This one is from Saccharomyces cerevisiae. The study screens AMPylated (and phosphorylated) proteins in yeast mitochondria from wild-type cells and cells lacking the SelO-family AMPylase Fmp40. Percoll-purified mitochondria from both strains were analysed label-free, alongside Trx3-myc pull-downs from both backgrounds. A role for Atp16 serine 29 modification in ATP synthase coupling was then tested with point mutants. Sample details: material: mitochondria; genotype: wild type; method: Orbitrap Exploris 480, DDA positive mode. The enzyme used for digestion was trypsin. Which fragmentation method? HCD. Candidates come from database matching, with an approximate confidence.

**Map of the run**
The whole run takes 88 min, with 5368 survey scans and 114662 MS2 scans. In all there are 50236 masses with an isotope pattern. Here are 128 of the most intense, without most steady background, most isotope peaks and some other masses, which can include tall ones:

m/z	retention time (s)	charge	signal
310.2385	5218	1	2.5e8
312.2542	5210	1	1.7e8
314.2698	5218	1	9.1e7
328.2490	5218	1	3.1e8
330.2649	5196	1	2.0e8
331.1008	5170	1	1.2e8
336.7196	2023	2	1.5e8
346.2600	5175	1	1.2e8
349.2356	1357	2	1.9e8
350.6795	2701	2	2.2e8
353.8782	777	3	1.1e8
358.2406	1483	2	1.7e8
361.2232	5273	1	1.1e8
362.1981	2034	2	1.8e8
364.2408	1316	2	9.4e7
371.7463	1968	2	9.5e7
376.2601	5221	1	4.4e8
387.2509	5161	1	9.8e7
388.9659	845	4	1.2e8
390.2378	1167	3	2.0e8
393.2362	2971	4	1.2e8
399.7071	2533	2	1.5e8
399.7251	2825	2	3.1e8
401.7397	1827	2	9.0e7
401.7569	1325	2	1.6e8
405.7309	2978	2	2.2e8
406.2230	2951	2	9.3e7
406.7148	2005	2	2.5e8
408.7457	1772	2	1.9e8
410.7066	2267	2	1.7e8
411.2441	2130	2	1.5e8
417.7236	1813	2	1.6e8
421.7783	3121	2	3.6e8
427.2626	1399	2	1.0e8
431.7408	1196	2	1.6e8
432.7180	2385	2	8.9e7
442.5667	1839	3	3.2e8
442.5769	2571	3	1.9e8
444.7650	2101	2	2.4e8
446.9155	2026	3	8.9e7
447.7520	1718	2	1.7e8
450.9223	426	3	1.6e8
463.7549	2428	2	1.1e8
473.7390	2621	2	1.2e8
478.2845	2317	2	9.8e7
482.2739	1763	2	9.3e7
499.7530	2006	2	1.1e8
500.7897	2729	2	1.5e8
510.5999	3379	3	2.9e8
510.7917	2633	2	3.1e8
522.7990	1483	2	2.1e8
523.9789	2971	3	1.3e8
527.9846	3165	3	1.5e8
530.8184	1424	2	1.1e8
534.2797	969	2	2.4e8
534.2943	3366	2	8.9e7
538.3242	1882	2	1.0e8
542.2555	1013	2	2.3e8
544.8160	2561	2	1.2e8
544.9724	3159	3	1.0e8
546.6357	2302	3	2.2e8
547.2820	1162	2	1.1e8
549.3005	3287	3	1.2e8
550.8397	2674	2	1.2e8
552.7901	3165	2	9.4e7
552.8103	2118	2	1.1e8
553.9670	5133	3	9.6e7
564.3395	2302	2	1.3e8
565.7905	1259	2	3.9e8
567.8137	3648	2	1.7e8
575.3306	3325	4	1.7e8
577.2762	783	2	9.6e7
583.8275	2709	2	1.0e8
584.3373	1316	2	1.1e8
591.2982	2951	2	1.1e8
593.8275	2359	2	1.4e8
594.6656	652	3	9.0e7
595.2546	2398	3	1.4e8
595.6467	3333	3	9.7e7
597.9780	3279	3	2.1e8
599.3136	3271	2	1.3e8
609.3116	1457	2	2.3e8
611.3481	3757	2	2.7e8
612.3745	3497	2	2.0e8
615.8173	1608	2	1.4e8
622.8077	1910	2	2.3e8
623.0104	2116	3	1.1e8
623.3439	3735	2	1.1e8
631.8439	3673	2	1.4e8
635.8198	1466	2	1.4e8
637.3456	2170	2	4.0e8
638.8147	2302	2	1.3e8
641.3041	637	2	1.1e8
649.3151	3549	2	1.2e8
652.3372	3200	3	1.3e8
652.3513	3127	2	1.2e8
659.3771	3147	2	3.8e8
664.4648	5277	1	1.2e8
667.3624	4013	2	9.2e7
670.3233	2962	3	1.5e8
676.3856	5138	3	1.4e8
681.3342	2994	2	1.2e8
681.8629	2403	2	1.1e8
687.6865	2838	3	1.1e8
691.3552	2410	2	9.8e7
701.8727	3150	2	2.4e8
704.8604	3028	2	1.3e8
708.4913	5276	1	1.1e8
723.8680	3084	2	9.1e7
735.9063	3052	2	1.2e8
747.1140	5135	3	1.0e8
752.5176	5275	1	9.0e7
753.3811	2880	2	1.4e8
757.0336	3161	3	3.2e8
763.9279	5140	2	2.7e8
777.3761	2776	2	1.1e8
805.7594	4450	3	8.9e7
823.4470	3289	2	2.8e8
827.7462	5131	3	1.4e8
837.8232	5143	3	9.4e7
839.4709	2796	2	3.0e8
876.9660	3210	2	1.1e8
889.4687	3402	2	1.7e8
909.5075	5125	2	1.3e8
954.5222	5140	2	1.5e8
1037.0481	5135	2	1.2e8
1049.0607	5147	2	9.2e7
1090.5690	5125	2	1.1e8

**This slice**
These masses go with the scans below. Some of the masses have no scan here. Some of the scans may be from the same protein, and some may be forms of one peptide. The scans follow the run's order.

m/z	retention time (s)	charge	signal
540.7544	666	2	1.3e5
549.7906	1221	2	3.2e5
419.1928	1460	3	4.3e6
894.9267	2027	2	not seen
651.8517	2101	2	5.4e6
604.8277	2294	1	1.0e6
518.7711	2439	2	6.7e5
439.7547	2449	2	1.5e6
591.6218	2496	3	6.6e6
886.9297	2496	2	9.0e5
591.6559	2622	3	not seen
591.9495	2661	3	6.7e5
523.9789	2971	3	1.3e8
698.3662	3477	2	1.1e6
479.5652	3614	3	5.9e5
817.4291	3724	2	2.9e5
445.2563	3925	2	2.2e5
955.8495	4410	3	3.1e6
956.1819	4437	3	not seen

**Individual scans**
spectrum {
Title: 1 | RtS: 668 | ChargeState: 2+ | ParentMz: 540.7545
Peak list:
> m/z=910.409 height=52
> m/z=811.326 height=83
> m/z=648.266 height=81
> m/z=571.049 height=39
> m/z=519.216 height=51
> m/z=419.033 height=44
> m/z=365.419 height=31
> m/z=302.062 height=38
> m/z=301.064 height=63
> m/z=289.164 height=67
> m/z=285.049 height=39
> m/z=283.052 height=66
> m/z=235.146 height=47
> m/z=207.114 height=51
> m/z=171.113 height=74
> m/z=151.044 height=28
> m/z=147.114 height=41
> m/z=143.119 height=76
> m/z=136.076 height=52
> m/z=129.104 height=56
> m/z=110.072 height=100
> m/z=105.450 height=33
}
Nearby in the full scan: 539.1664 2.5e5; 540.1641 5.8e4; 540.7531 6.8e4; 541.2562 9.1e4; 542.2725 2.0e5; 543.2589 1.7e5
Annotated peaks:
- 136.076: imm Y
- 143.119: a2
- 171.113: b2
- 289.164: y2
- 519.216: y4
- 648.266: y5
- 811.326: y6
- 910.409: y7
Likeliest peptide: AVVYEN[Deamidated]DNR
P(correct): 0.95
Protein: Large ribosomal subunit protein uL4m (YML6, P51998)

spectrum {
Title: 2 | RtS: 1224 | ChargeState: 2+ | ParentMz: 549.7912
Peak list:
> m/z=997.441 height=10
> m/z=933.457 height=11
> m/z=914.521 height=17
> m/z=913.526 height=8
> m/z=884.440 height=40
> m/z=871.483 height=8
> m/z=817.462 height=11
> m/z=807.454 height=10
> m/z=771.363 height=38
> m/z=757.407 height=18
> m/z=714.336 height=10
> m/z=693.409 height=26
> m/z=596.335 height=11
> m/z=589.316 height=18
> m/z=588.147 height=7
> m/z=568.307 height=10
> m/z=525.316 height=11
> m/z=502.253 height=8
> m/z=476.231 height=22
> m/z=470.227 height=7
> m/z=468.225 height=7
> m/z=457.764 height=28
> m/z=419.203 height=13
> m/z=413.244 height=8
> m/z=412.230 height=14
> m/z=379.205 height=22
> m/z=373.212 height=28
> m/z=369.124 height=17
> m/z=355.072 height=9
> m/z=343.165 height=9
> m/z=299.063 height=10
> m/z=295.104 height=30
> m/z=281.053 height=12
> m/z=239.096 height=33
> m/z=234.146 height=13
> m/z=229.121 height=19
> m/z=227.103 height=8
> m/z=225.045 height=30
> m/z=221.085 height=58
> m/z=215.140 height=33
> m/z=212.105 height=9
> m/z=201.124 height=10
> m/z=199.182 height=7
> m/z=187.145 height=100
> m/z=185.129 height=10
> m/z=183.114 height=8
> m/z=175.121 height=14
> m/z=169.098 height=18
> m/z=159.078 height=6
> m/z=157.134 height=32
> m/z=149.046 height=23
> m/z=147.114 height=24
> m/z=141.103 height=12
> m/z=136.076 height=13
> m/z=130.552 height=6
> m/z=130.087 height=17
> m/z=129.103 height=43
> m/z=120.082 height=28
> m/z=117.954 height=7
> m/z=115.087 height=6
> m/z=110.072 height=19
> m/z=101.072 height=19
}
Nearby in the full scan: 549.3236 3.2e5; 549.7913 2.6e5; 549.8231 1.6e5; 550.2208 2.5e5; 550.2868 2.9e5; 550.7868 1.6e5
Annotated peaks:
- 129.103: y1-H2O
- 130.087: y1-NH3
- 147.114: y1
- 187.145: a2
- 215.140: b2
- 373.212: y3
- 502.253: y4
- 714.336: y6
- 771.363: y7
- 884.440: y8
Likeliest peptide: TIIGPDEPEK
P(correct): 0.99
Protein: Protein SOV1, mitochondrial (SOV1, Q04748)
Probable co-eluting peptide: LDNPAIGPM[Oxidation]R, 2+, precursor 550.29. Ions: y1 175.121, b2 229.121, b3 343.165, y4 476.231, y5 589.316, y7 757.407

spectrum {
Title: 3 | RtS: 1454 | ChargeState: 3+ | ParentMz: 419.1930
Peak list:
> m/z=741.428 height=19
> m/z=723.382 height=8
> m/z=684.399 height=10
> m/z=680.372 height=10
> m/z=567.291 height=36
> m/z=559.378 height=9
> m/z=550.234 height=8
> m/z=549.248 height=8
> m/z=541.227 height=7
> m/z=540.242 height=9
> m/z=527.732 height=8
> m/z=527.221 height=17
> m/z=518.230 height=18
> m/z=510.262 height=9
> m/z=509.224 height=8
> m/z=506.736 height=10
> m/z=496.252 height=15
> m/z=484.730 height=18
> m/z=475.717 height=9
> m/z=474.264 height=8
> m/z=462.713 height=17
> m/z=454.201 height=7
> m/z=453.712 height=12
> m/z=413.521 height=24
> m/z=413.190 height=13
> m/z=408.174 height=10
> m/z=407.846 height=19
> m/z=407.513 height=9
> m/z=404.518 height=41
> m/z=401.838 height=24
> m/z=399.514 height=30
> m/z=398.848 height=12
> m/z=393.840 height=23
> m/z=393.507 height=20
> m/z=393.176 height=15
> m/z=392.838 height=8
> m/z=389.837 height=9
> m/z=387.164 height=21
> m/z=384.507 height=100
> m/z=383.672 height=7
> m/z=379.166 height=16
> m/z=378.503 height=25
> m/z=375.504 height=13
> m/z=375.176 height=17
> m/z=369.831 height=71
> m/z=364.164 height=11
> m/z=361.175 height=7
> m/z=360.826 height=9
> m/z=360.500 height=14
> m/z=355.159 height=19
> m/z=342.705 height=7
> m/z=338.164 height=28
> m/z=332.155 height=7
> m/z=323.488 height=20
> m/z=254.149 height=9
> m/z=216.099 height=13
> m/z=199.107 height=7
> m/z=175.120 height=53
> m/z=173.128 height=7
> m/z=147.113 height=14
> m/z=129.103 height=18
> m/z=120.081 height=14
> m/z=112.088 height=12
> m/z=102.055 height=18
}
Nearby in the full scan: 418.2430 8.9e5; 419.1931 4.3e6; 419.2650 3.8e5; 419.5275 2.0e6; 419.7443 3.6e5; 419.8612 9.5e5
Annotated peaks: nothing assigned
Likeliest peptide: no peptide assigned

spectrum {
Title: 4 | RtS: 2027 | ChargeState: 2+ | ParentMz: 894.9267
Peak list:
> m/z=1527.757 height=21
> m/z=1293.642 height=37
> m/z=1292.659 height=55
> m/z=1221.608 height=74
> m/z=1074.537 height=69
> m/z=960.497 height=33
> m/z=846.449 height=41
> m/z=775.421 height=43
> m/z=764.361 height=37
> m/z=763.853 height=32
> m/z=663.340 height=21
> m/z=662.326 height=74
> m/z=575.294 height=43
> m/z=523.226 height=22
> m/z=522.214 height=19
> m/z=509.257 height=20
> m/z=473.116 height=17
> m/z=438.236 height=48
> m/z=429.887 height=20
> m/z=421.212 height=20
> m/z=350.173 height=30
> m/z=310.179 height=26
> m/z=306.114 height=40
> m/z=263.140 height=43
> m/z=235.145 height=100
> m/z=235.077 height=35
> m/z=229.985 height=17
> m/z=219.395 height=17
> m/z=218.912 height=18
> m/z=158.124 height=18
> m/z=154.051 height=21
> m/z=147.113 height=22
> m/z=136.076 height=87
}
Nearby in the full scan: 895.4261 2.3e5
Annotated peaks:
- 136.076: imm Y
- 147.113: y1
- 235.077: int SM[Oxidation]
- 235.145: a2
- 263.140: b2
- 306.114: int SM[Oxidation]A
- 310.179: y2
- 350.173: b3
- 421.212: y3-NH3
- 438.236: y3
- 575.294: y4
- 662.326: y5
- 763.853: y13^2+
- 764.361: y13^2+ 13C
- 775.421: y6
- 846.449: y7
- 960.497: y8
- 1074.537: y9
- 1221.608: y10
- 1292.659: y11
Likeliest peptide: VYSM[Oxidation]AFNNALSHQYK
P(correct): 0.99
Protein: Large ribosomal subunit protein uL4m (YML6, P51998)

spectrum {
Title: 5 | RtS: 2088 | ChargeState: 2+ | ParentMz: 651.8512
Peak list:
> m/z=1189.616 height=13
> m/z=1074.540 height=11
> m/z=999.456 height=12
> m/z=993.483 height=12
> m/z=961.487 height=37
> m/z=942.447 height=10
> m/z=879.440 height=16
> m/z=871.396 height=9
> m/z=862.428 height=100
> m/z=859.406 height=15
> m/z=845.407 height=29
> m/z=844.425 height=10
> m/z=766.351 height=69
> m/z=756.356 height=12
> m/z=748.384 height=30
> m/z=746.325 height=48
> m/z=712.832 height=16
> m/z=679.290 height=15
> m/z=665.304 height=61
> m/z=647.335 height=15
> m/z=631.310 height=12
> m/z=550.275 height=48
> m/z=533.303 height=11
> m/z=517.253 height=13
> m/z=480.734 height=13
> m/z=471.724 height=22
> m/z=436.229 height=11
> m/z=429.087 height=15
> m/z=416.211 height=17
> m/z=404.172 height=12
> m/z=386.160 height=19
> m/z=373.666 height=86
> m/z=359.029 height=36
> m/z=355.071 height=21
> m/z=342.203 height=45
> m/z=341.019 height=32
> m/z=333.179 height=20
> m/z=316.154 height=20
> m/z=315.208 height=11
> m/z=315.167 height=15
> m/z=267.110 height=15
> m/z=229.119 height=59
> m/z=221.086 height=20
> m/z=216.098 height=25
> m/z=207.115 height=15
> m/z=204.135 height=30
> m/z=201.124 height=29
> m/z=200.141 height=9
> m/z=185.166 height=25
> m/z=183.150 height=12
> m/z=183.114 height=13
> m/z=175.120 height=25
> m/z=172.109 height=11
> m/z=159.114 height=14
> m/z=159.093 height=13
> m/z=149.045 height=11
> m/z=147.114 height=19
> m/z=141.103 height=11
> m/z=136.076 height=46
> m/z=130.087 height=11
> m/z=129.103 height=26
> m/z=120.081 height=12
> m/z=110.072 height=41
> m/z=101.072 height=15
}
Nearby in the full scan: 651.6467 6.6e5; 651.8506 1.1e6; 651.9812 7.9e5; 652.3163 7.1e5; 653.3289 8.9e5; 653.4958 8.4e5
Annotated peaks:
- 129.103: y1-H2O
- 130.087: y1-NH3
- 147.114: y1
- 201.124: a2
- 204.135: y2
- 229.119: b2
- 315.167: y3-H2O
- 316.154: y3-NH3
- 333.179: y3
- 342.203: b3
- 533.303: y5
- 647.335: y6
- 748.384: y7
- 844.425: y8-H2O
- 845.407: y8-NH3
- 862.428: y8
- 961.487: y9
- 1189.616: y11
Likeliest peptide: LDLVNTNTVEGK
P(correct): 0.99
Protein: Large ribosomal subunit protein uL4m (YML6, P51998)

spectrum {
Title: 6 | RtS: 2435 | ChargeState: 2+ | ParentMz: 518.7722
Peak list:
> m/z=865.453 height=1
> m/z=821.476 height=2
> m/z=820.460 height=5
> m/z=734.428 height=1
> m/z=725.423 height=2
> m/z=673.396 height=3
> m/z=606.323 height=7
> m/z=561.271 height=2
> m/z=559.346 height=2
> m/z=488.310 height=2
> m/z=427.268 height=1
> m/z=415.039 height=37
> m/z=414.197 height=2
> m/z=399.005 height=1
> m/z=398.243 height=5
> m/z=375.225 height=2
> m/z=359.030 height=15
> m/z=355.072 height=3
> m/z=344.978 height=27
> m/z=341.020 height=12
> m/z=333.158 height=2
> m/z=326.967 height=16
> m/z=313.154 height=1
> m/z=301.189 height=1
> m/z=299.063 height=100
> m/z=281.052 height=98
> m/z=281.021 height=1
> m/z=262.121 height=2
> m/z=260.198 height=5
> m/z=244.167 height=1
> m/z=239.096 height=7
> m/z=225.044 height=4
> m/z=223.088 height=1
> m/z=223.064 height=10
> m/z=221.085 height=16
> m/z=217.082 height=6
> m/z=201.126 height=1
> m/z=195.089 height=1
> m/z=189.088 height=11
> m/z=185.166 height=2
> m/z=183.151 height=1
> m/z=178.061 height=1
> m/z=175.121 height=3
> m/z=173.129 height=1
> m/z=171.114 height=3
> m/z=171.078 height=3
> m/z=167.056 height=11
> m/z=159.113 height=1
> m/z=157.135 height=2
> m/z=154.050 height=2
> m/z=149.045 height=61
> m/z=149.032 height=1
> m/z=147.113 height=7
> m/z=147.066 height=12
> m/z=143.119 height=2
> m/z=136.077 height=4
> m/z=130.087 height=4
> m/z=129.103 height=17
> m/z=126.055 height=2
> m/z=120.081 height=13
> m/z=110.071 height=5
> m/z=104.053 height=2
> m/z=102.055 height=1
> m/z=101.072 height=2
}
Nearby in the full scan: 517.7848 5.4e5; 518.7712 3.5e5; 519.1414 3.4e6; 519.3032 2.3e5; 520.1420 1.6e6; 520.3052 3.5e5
Annotated peaks:
- 102.055: imm E
- 120.081: imm F
- 129.103: y1-H2O
- 130.087: y1-NH3
- 147.113: y1
- 189.088: a2
- 217.082: b2
- 260.198: y2
- 375.225: y3
- 488.310: y4
- 559.346: y5
- 673.396: y6
- 820.460: y7
Likeliest peptide: SEFNAIDIK
P(correct): 0.90
Protein: Leucine aminopeptidase 2 (LAP2, Q10740)

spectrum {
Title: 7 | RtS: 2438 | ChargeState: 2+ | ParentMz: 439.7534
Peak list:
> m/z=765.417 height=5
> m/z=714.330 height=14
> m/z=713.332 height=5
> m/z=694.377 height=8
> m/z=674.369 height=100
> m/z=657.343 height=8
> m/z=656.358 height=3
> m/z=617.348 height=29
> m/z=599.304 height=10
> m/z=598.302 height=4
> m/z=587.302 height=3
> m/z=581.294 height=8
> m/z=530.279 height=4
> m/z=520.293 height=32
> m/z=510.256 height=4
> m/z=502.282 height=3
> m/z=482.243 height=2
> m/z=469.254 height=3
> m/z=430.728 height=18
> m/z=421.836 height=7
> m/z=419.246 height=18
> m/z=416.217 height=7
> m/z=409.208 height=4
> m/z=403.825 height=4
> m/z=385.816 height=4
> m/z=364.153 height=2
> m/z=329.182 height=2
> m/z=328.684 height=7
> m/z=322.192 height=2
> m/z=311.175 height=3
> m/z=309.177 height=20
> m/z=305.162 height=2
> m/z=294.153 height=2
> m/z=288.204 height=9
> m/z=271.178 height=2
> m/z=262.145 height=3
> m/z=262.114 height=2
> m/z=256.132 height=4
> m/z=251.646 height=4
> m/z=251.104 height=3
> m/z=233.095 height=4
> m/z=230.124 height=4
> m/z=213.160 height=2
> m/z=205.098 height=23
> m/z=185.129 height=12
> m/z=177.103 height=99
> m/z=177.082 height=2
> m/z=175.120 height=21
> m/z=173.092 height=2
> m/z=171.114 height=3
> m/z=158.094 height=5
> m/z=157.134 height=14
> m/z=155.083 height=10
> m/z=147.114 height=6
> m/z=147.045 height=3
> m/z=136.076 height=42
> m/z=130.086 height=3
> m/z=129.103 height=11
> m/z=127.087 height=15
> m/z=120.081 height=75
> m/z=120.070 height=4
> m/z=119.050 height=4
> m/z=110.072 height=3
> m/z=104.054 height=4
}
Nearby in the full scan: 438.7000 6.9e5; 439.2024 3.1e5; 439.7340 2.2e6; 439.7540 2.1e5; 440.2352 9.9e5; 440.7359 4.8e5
Annotated peaks:
- 120.081: imm F
- 129.103: y1-H2O
- 130.086: y1-NH3
- 147.114: y1
- 157.134: a2
- 185.129: b2
- 262.145: y2
- 409.208: y3
- 510.256: y4
- 581.294: y5
- 694.377: y6
- 765.417: y7
Likeliest peptide: LALATFDK
P(correct): 0.99
Protein: Leucine aminopeptidase 2 (LAP2, Q10740)
Probable co-eluting peptide: GFGPTMLR, 2+, precursor 439.73. Ions: y1 175.120, b2 205.098, y2 288.204, y3 419.246, y4 520.293, y5 617.348, y6 674.369

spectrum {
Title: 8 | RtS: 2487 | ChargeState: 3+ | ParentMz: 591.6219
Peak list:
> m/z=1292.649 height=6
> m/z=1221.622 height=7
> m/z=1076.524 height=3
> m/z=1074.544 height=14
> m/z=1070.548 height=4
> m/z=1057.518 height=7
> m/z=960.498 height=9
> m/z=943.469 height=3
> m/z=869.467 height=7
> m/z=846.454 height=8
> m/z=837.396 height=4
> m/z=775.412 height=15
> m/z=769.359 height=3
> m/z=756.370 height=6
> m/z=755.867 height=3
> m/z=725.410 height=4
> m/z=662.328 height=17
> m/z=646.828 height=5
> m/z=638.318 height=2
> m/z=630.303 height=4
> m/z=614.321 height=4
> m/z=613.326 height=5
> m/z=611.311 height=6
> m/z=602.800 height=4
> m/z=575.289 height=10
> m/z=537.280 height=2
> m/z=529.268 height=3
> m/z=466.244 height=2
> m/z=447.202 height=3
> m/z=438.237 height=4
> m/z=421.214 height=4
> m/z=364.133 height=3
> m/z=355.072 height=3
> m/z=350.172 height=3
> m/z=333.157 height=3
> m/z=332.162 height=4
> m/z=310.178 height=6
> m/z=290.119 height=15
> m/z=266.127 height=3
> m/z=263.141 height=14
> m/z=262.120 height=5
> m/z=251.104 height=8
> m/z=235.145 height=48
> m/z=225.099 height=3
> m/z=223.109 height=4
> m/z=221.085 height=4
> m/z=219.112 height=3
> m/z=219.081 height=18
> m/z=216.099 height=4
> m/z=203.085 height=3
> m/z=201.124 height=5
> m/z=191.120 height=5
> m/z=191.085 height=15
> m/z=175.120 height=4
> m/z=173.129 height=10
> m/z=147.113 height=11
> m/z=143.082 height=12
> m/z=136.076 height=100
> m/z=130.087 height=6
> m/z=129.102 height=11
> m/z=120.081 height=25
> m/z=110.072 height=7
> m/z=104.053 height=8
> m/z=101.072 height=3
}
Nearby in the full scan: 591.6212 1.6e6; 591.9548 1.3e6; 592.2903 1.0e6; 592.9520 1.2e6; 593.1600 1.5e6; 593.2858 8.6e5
Against scan 4, the neutral mass is about 15.99 Da lighter. The peaks in common include scan 4's y4, y5, y6, y7, y8, y9, y10 and y11. Moved by the same mass, divided by the ion's charge: that scan's y13^2+ to 755.867.
Annotated peaks:
- 101.072: imm Q
- 104.053: imm M
- 110.072: imm H
- 120.081: imm F
- 129.102: y1-H2O
- 130.087: y1-NH3
- 136.076: imm Y
- 147.113: y1
- 173.129: int LS-CO
- 191.085: int SM-CO
- 201.124: int LS
- 203.085: int MA
- 219.081: int SM
- 223.109: int YS-CO
- 225.099: int SH
- 235.145: a2
- 251.104: int YS
- 262.120: int FN
- 263.141: b2
- 266.127: int HQ
- 290.119: int SMA
- 310.178: y2
- 332.162: b3-H2O
- 333.157: int AFN
- 350.172: b3
- 421.214: y3-NH3
- 438.237: y3
- 447.202: int AFNN
- 466.244: int LSHQ
- 529.268: y9-NH3^2+
- 575.289: y4
- 602.800: y10-NH3^2+
- 611.311: y10^2+
- 638.318: y11-NH3^2+
- 646.828: y11^2+
- 662.328: y5
- 755.867: y13^2+
- 775.412: y6
- 837.396: y14^2+
- 846.454: y7
- 943.469: y8-NH3
- 960.498: y8
- 1057.518: y9-NH3
- 1074.544: y9
- 1221.622: y10
- 1292.649: y11
Likeliest peptide: VYSMAFNNALSHQYK
P(correct): 0.99
Protein: Large ribosomal subunit protein uL4m (YML6, P51998)

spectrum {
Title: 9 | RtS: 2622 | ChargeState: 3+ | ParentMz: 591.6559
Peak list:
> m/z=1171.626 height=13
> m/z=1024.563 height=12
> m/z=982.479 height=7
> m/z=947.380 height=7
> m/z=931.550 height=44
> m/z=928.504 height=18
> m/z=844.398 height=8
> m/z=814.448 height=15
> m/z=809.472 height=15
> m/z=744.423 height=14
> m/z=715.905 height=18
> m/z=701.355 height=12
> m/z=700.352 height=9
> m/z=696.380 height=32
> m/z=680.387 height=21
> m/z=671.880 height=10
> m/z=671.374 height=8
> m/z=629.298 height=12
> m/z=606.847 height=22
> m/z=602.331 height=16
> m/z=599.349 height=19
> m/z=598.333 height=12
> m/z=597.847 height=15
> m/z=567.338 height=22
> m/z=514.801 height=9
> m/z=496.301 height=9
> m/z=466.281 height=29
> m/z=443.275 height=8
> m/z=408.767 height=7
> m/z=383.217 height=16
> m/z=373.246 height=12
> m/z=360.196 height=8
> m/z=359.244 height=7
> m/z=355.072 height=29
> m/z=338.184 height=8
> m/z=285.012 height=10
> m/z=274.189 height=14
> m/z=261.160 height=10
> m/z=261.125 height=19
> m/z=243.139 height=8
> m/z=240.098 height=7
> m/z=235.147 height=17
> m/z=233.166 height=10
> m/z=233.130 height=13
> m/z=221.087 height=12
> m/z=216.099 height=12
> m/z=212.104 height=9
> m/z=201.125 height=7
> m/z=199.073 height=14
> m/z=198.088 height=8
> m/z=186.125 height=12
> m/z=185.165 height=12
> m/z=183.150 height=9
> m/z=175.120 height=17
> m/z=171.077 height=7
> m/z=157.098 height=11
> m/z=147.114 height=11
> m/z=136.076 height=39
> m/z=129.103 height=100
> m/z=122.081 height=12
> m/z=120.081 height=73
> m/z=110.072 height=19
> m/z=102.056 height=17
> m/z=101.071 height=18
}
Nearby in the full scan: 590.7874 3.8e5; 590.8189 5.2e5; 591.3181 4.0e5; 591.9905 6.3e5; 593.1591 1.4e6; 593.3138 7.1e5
Annotated peaks:
- 101.071: imm Q
- 102.056: imm E
- 110.072: imm H
- 120.081: imm F
- 136.076: imm Y
- 175.120: y1
- 360.196: int PYV
- 383.217: y3
- 496.301: y4
- 567.338: y5
- 602.331: b6
- 696.380: y6
- 809.472: y7
- 1024.563: y9
- 1171.626: y10
Likeliest peptide: GGKPYVFSQLEAIHAR
P(correct): 0.99
Protein: Leucine aminopeptidase 2 (LAP2, Q10740)

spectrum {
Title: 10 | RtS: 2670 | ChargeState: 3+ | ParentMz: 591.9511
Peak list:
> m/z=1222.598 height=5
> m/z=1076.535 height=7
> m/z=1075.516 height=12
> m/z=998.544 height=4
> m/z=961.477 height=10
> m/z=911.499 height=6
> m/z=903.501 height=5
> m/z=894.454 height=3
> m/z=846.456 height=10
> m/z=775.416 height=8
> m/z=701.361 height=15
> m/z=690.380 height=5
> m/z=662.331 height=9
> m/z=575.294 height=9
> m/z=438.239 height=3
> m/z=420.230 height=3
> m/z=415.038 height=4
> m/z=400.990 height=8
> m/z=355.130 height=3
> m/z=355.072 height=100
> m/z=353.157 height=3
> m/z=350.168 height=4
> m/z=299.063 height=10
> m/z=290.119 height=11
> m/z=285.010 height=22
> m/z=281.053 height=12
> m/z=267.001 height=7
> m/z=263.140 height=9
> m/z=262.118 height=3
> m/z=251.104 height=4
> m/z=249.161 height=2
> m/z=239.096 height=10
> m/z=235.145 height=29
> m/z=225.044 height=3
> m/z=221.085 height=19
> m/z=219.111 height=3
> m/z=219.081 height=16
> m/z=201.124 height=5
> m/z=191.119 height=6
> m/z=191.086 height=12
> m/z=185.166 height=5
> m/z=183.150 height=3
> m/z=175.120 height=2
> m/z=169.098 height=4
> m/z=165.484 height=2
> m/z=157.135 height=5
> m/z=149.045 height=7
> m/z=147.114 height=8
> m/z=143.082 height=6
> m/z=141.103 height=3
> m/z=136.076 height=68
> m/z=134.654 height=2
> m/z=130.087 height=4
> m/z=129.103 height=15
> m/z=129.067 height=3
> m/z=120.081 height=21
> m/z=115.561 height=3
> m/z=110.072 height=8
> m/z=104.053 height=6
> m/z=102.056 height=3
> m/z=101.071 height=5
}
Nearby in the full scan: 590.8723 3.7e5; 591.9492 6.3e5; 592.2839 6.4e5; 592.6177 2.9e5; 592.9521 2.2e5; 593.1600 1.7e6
Compared with scan 8, the neutral mass is about 0.99 Da heavier. The peaks in common include that scan's b2, b3, y1, y3, y4, y5, y6 and y7. Moved by the same mass: scan 8's y8 to 961.477, y9 to 1075.516, y10 to 1222.598.
Annotated peaks:
- 101.071: imm Q
- 104.053: imm M
- 110.072: imm H
- 120.081: imm F
- 129.103: y1-H2O
- 130.087: y1-NH3
- 136.076: imm Y
- 147.114: y1
- 235.145: a2
- 263.140: b2
- 290.119: int SMA
- 350.168: b3
- 353.157: int SHQ
- 420.230: y3-H2O
- 438.239: y3
- 575.294: y4
- 662.331: y5
- 775.416: y6
- 846.456: y7
- 961.477: y8
- 1075.516: y9
- 1222.598: y10
Likeliest peptide: VYSMAFNN[Deamidated]ALSHQYK
P(correct): 0.95
Could also be: VYSMAFN[Deamidated]NALSHQYK (confidence 0.05)
The fragments leave the site open.
Protein: Large ribosomal subunit protein uL4m (YML6, P51998)

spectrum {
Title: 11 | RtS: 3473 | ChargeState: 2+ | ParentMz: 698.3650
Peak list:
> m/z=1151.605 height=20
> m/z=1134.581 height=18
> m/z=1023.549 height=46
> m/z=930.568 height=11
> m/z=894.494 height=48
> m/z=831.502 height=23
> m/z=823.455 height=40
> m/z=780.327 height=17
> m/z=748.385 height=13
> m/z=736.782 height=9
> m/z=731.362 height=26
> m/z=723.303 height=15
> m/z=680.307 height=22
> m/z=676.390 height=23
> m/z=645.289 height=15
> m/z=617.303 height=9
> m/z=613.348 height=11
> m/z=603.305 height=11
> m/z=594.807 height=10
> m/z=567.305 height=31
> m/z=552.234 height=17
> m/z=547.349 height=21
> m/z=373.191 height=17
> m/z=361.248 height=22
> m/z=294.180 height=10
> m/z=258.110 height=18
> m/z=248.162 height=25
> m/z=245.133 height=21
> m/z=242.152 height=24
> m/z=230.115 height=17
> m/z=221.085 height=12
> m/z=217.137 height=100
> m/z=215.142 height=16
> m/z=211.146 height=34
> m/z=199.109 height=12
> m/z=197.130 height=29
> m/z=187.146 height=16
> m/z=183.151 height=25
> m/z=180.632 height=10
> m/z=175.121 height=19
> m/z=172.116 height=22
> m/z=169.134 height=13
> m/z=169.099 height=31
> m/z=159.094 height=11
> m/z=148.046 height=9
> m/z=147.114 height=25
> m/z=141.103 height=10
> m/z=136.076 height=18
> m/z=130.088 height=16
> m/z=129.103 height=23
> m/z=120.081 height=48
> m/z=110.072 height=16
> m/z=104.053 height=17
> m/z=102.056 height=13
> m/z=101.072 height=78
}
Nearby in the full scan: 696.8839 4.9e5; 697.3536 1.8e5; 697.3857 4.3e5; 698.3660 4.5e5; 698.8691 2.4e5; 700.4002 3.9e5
Annotated peaks:
- 101.072: imm Q
- 102.056: imm E
- 104.053: imm M
- 120.081: imm F
- 129.103: y1-H2O
- 130.088: y1-NH3
- 147.114: y1
- 187.146: int IT-CO
- 197.130: int IT-H2O
- 215.142: int IT
- 217.137: a2
- 230.115: int QE-CO
- 242.152: int LQ
- 245.133: b2
- 248.162: y2
- 258.110: int QE
- 361.248: y3
- 373.191: b3
- 547.349: y5
- 567.305: y10-H2O^2+
- 676.390: y6
- 823.455: y7
- 894.494: y8
- 1023.549: y9
- 1134.581: y10-NH3
- 1151.605: y10
Likeliest peptide: MLQEAFESVITK
P(correct): 0.99
Protein: Protein SOV1, mitochondrial (SOV1, Q04748)

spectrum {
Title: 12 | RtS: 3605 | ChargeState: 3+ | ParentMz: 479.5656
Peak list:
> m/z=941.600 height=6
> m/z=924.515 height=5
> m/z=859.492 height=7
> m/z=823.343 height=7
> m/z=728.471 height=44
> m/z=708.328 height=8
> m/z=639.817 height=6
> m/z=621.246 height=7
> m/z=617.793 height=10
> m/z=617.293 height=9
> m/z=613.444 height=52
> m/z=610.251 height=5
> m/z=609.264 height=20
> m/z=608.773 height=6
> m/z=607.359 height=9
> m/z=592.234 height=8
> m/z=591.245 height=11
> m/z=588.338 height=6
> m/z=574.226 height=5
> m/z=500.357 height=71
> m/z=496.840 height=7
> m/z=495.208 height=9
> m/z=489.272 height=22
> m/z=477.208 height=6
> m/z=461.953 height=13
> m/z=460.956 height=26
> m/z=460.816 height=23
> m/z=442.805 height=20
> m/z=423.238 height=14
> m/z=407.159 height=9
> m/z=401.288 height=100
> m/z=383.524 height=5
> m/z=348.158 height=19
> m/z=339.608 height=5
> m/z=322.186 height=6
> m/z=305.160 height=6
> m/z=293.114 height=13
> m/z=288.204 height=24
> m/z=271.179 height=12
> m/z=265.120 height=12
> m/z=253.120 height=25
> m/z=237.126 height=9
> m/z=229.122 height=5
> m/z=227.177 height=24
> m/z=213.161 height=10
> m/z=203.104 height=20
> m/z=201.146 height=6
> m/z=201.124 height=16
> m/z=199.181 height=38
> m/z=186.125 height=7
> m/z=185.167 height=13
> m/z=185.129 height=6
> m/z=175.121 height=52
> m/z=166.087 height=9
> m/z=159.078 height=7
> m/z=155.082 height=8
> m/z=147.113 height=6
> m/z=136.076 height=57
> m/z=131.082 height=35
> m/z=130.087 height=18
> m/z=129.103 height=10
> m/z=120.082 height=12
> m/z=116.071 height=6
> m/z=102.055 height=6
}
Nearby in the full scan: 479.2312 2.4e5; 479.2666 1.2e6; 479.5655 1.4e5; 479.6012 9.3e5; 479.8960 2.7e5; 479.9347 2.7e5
Annotated peaks: nothing assigned
Likeliest peptide: unknown

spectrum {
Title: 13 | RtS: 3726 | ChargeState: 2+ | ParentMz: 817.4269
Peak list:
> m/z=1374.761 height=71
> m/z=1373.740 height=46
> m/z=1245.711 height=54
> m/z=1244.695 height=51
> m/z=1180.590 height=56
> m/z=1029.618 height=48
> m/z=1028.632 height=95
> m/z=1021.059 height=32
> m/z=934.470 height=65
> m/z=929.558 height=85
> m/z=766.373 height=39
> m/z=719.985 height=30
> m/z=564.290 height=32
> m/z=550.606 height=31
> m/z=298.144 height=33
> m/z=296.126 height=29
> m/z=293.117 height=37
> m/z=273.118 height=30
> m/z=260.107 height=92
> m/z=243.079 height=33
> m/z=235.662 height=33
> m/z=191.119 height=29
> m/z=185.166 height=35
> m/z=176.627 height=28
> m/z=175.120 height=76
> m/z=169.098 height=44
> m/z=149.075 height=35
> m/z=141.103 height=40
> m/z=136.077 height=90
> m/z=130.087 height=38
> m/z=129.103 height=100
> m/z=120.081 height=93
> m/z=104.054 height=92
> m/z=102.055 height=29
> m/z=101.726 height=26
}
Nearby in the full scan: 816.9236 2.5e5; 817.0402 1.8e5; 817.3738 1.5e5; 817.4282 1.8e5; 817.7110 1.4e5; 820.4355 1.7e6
Annotated peaks:
- 102.055: imm E
- 104.054: imm M
- 120.081: imm F
- 175.120: y1
- 243.079: b2-NH3
- 260.107: b2
- 929.558: y8
- 1028.632: y9
- 1244.695: y11
- 1373.740: y12
Likeliest peptide: MQESEVIPNAVFLR as its M+1 isotope
P(correct): 0.85
Protein: Protein SOV1, mitochondrial (SOV1, Q04748)

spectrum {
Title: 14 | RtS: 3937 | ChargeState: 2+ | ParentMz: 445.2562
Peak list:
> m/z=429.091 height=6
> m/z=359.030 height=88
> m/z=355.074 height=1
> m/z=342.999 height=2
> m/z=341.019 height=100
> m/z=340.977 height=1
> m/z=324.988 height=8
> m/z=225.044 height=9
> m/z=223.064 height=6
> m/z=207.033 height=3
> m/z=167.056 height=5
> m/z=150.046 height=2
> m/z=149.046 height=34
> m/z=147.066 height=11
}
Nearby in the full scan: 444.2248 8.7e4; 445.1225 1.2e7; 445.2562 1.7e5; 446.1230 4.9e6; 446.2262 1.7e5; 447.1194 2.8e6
Annotated peaks: nothing assigned
Likeliest peptide: unassigned

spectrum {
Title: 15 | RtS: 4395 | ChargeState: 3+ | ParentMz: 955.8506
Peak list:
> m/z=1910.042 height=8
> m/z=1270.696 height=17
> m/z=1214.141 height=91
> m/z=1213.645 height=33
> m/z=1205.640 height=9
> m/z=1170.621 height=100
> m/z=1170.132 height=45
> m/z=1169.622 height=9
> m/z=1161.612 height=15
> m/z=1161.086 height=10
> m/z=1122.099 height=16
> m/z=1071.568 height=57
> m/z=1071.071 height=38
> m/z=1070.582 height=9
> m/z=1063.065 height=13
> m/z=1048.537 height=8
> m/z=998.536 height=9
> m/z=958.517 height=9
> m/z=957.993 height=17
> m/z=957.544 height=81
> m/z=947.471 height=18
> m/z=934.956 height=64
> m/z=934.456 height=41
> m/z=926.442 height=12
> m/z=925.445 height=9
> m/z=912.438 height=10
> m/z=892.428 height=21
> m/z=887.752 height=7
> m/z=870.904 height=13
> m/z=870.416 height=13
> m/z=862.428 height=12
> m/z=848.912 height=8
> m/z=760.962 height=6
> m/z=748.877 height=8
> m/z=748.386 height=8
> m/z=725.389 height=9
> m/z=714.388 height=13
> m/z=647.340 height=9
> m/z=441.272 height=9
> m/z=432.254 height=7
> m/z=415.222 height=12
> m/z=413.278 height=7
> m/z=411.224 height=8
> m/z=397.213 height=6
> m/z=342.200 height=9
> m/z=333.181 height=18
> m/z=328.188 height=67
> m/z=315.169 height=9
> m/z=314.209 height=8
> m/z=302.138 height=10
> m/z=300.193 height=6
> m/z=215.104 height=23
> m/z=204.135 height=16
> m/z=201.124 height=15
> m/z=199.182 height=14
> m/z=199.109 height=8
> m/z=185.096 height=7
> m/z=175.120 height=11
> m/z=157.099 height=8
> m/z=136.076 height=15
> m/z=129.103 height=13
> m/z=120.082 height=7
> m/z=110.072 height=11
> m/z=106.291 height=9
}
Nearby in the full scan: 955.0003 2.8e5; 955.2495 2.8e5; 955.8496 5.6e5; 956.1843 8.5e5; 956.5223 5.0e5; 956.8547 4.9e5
Compared with scan 5, the neutral mass is about 1562.84 Da heavier. Shared peaks include that scan's y2, y3, y6, y7 and y8.
Annotated peaks:
- 129.103: y1-H2O
- 204.135: y2
- 215.104: b2
- 300.193: a3
- 315.169: y3-H2O
- 328.188: b3
- 333.181: y3
- 413.278: a4
- 415.222: y4-NH3
- 441.272: b4
- 647.340: y6
- 748.386: y7
- 862.428: y8
- 1070.582: y19^2+
- 1169.622: y21^2+
Likeliest peptide: VDLISPTPELDLNRLDLVNTNTVEGK
P(correct): 0.90
Protein: Large ribosomal subunit protein uL4m (YML6, P51998)

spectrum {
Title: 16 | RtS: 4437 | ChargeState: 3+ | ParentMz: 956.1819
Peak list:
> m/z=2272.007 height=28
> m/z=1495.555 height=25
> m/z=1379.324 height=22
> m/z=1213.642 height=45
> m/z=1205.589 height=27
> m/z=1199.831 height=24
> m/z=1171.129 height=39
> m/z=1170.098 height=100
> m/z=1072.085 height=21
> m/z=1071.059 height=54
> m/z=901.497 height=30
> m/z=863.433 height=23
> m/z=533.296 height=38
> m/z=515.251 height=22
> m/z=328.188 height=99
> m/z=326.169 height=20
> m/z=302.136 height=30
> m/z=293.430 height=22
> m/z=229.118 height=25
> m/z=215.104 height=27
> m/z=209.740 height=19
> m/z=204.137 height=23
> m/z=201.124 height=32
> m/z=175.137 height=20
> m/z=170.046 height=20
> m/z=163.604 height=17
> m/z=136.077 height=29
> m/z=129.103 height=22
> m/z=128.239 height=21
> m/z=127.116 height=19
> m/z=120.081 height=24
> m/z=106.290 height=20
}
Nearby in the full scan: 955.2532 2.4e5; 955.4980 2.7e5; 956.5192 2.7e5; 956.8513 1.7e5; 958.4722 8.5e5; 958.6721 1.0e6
Against scan 15, the neutral mass is about 0.99 Da heavier. Recurring here: that scan's b2, b3 and y2. Moved by the same mass, divided by the ion's charge: scan 15's y19^2+ to 1071.059, y21^2+ to 1170.098.
Annotated peaks:
- 129.103: y1-H2O
- 204.137: y2
- 215.104: b2
- 328.188: b3
- 533.296: y5
- 1071.059: y19^2+
- 1170.098: y21^2+
- 1213.642: y22^2+
Likeliest peptide: VDLISPTPELDLNRLDLVNTN[Deamidated]TVEGK
P(correct): 0.55
Could also be: VDLISPTPELDLN[Deamidated]RLDLVNTNTVEGK (confidence 0.15); VDLISPTPELDLNRLDLVN[Deamidated]TNTVEGK (confidence 0.15)
The fragments leave the site open.
Protein: Large ribosomal subunit protein uL4m (YML6, P51998)

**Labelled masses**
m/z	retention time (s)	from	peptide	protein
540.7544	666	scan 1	AVVYEN[Deamidated]DNR	YML6
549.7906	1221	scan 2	TIIGPDEPEK	SOV1
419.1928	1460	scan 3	no label	-
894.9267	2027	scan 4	VYSM[Oxidation]AFNNALSHQYK	YML6
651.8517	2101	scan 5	LDLVNTNTVEGK	YML6
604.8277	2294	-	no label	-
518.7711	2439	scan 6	SEFNAIDIK	LAP2
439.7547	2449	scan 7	LALATFDK	LAP2
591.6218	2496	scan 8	VYSMAFNNALSHQYK	YML6
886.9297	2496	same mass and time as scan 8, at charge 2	VYSMAFNNALSHQYK	YML6
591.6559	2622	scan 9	GGKPYVFSQLEAIHAR	LAP2
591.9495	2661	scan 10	VYSMAFNN[Deamidated]ALSHQYK (site uncertain)	YML6
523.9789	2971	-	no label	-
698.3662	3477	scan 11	MLQEAFESVITK	SOV1
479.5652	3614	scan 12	no label	-
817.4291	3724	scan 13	MQESEVIPNAVFLR as its M+1 isotope	SOV1
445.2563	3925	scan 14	no label	-
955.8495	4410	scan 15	VDLISPTPELDLNRLDLVNTNTVEGK	YML6
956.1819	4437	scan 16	VDLISPTPELDLNRLDLVNTN[Deamidated]TVEGK (site uncertain)	YML6

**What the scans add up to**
- Scans 1, 4, 5, 8, 10, 15 and 16: 4 peptides of Large ribosomal subunit protein uL4m (YML6, P51998). These scans cover residues 77-85, 147-161 and 173-198 of its 286 residues.
- Scans 2, 11 and 13: 3 peptides of Protein SOV1, mitochondrial (SOV1, Q04748). These scans cover residues 42-51, 474-485 and 626-639 of its 898 residues.
- Scans 6, 7 and 9: 3 peptides of Leucine aminopeptidase 2 (LAP2, Q10740). These scans cover residues 176-191, 535-543 and 645-652 of its 671 residues.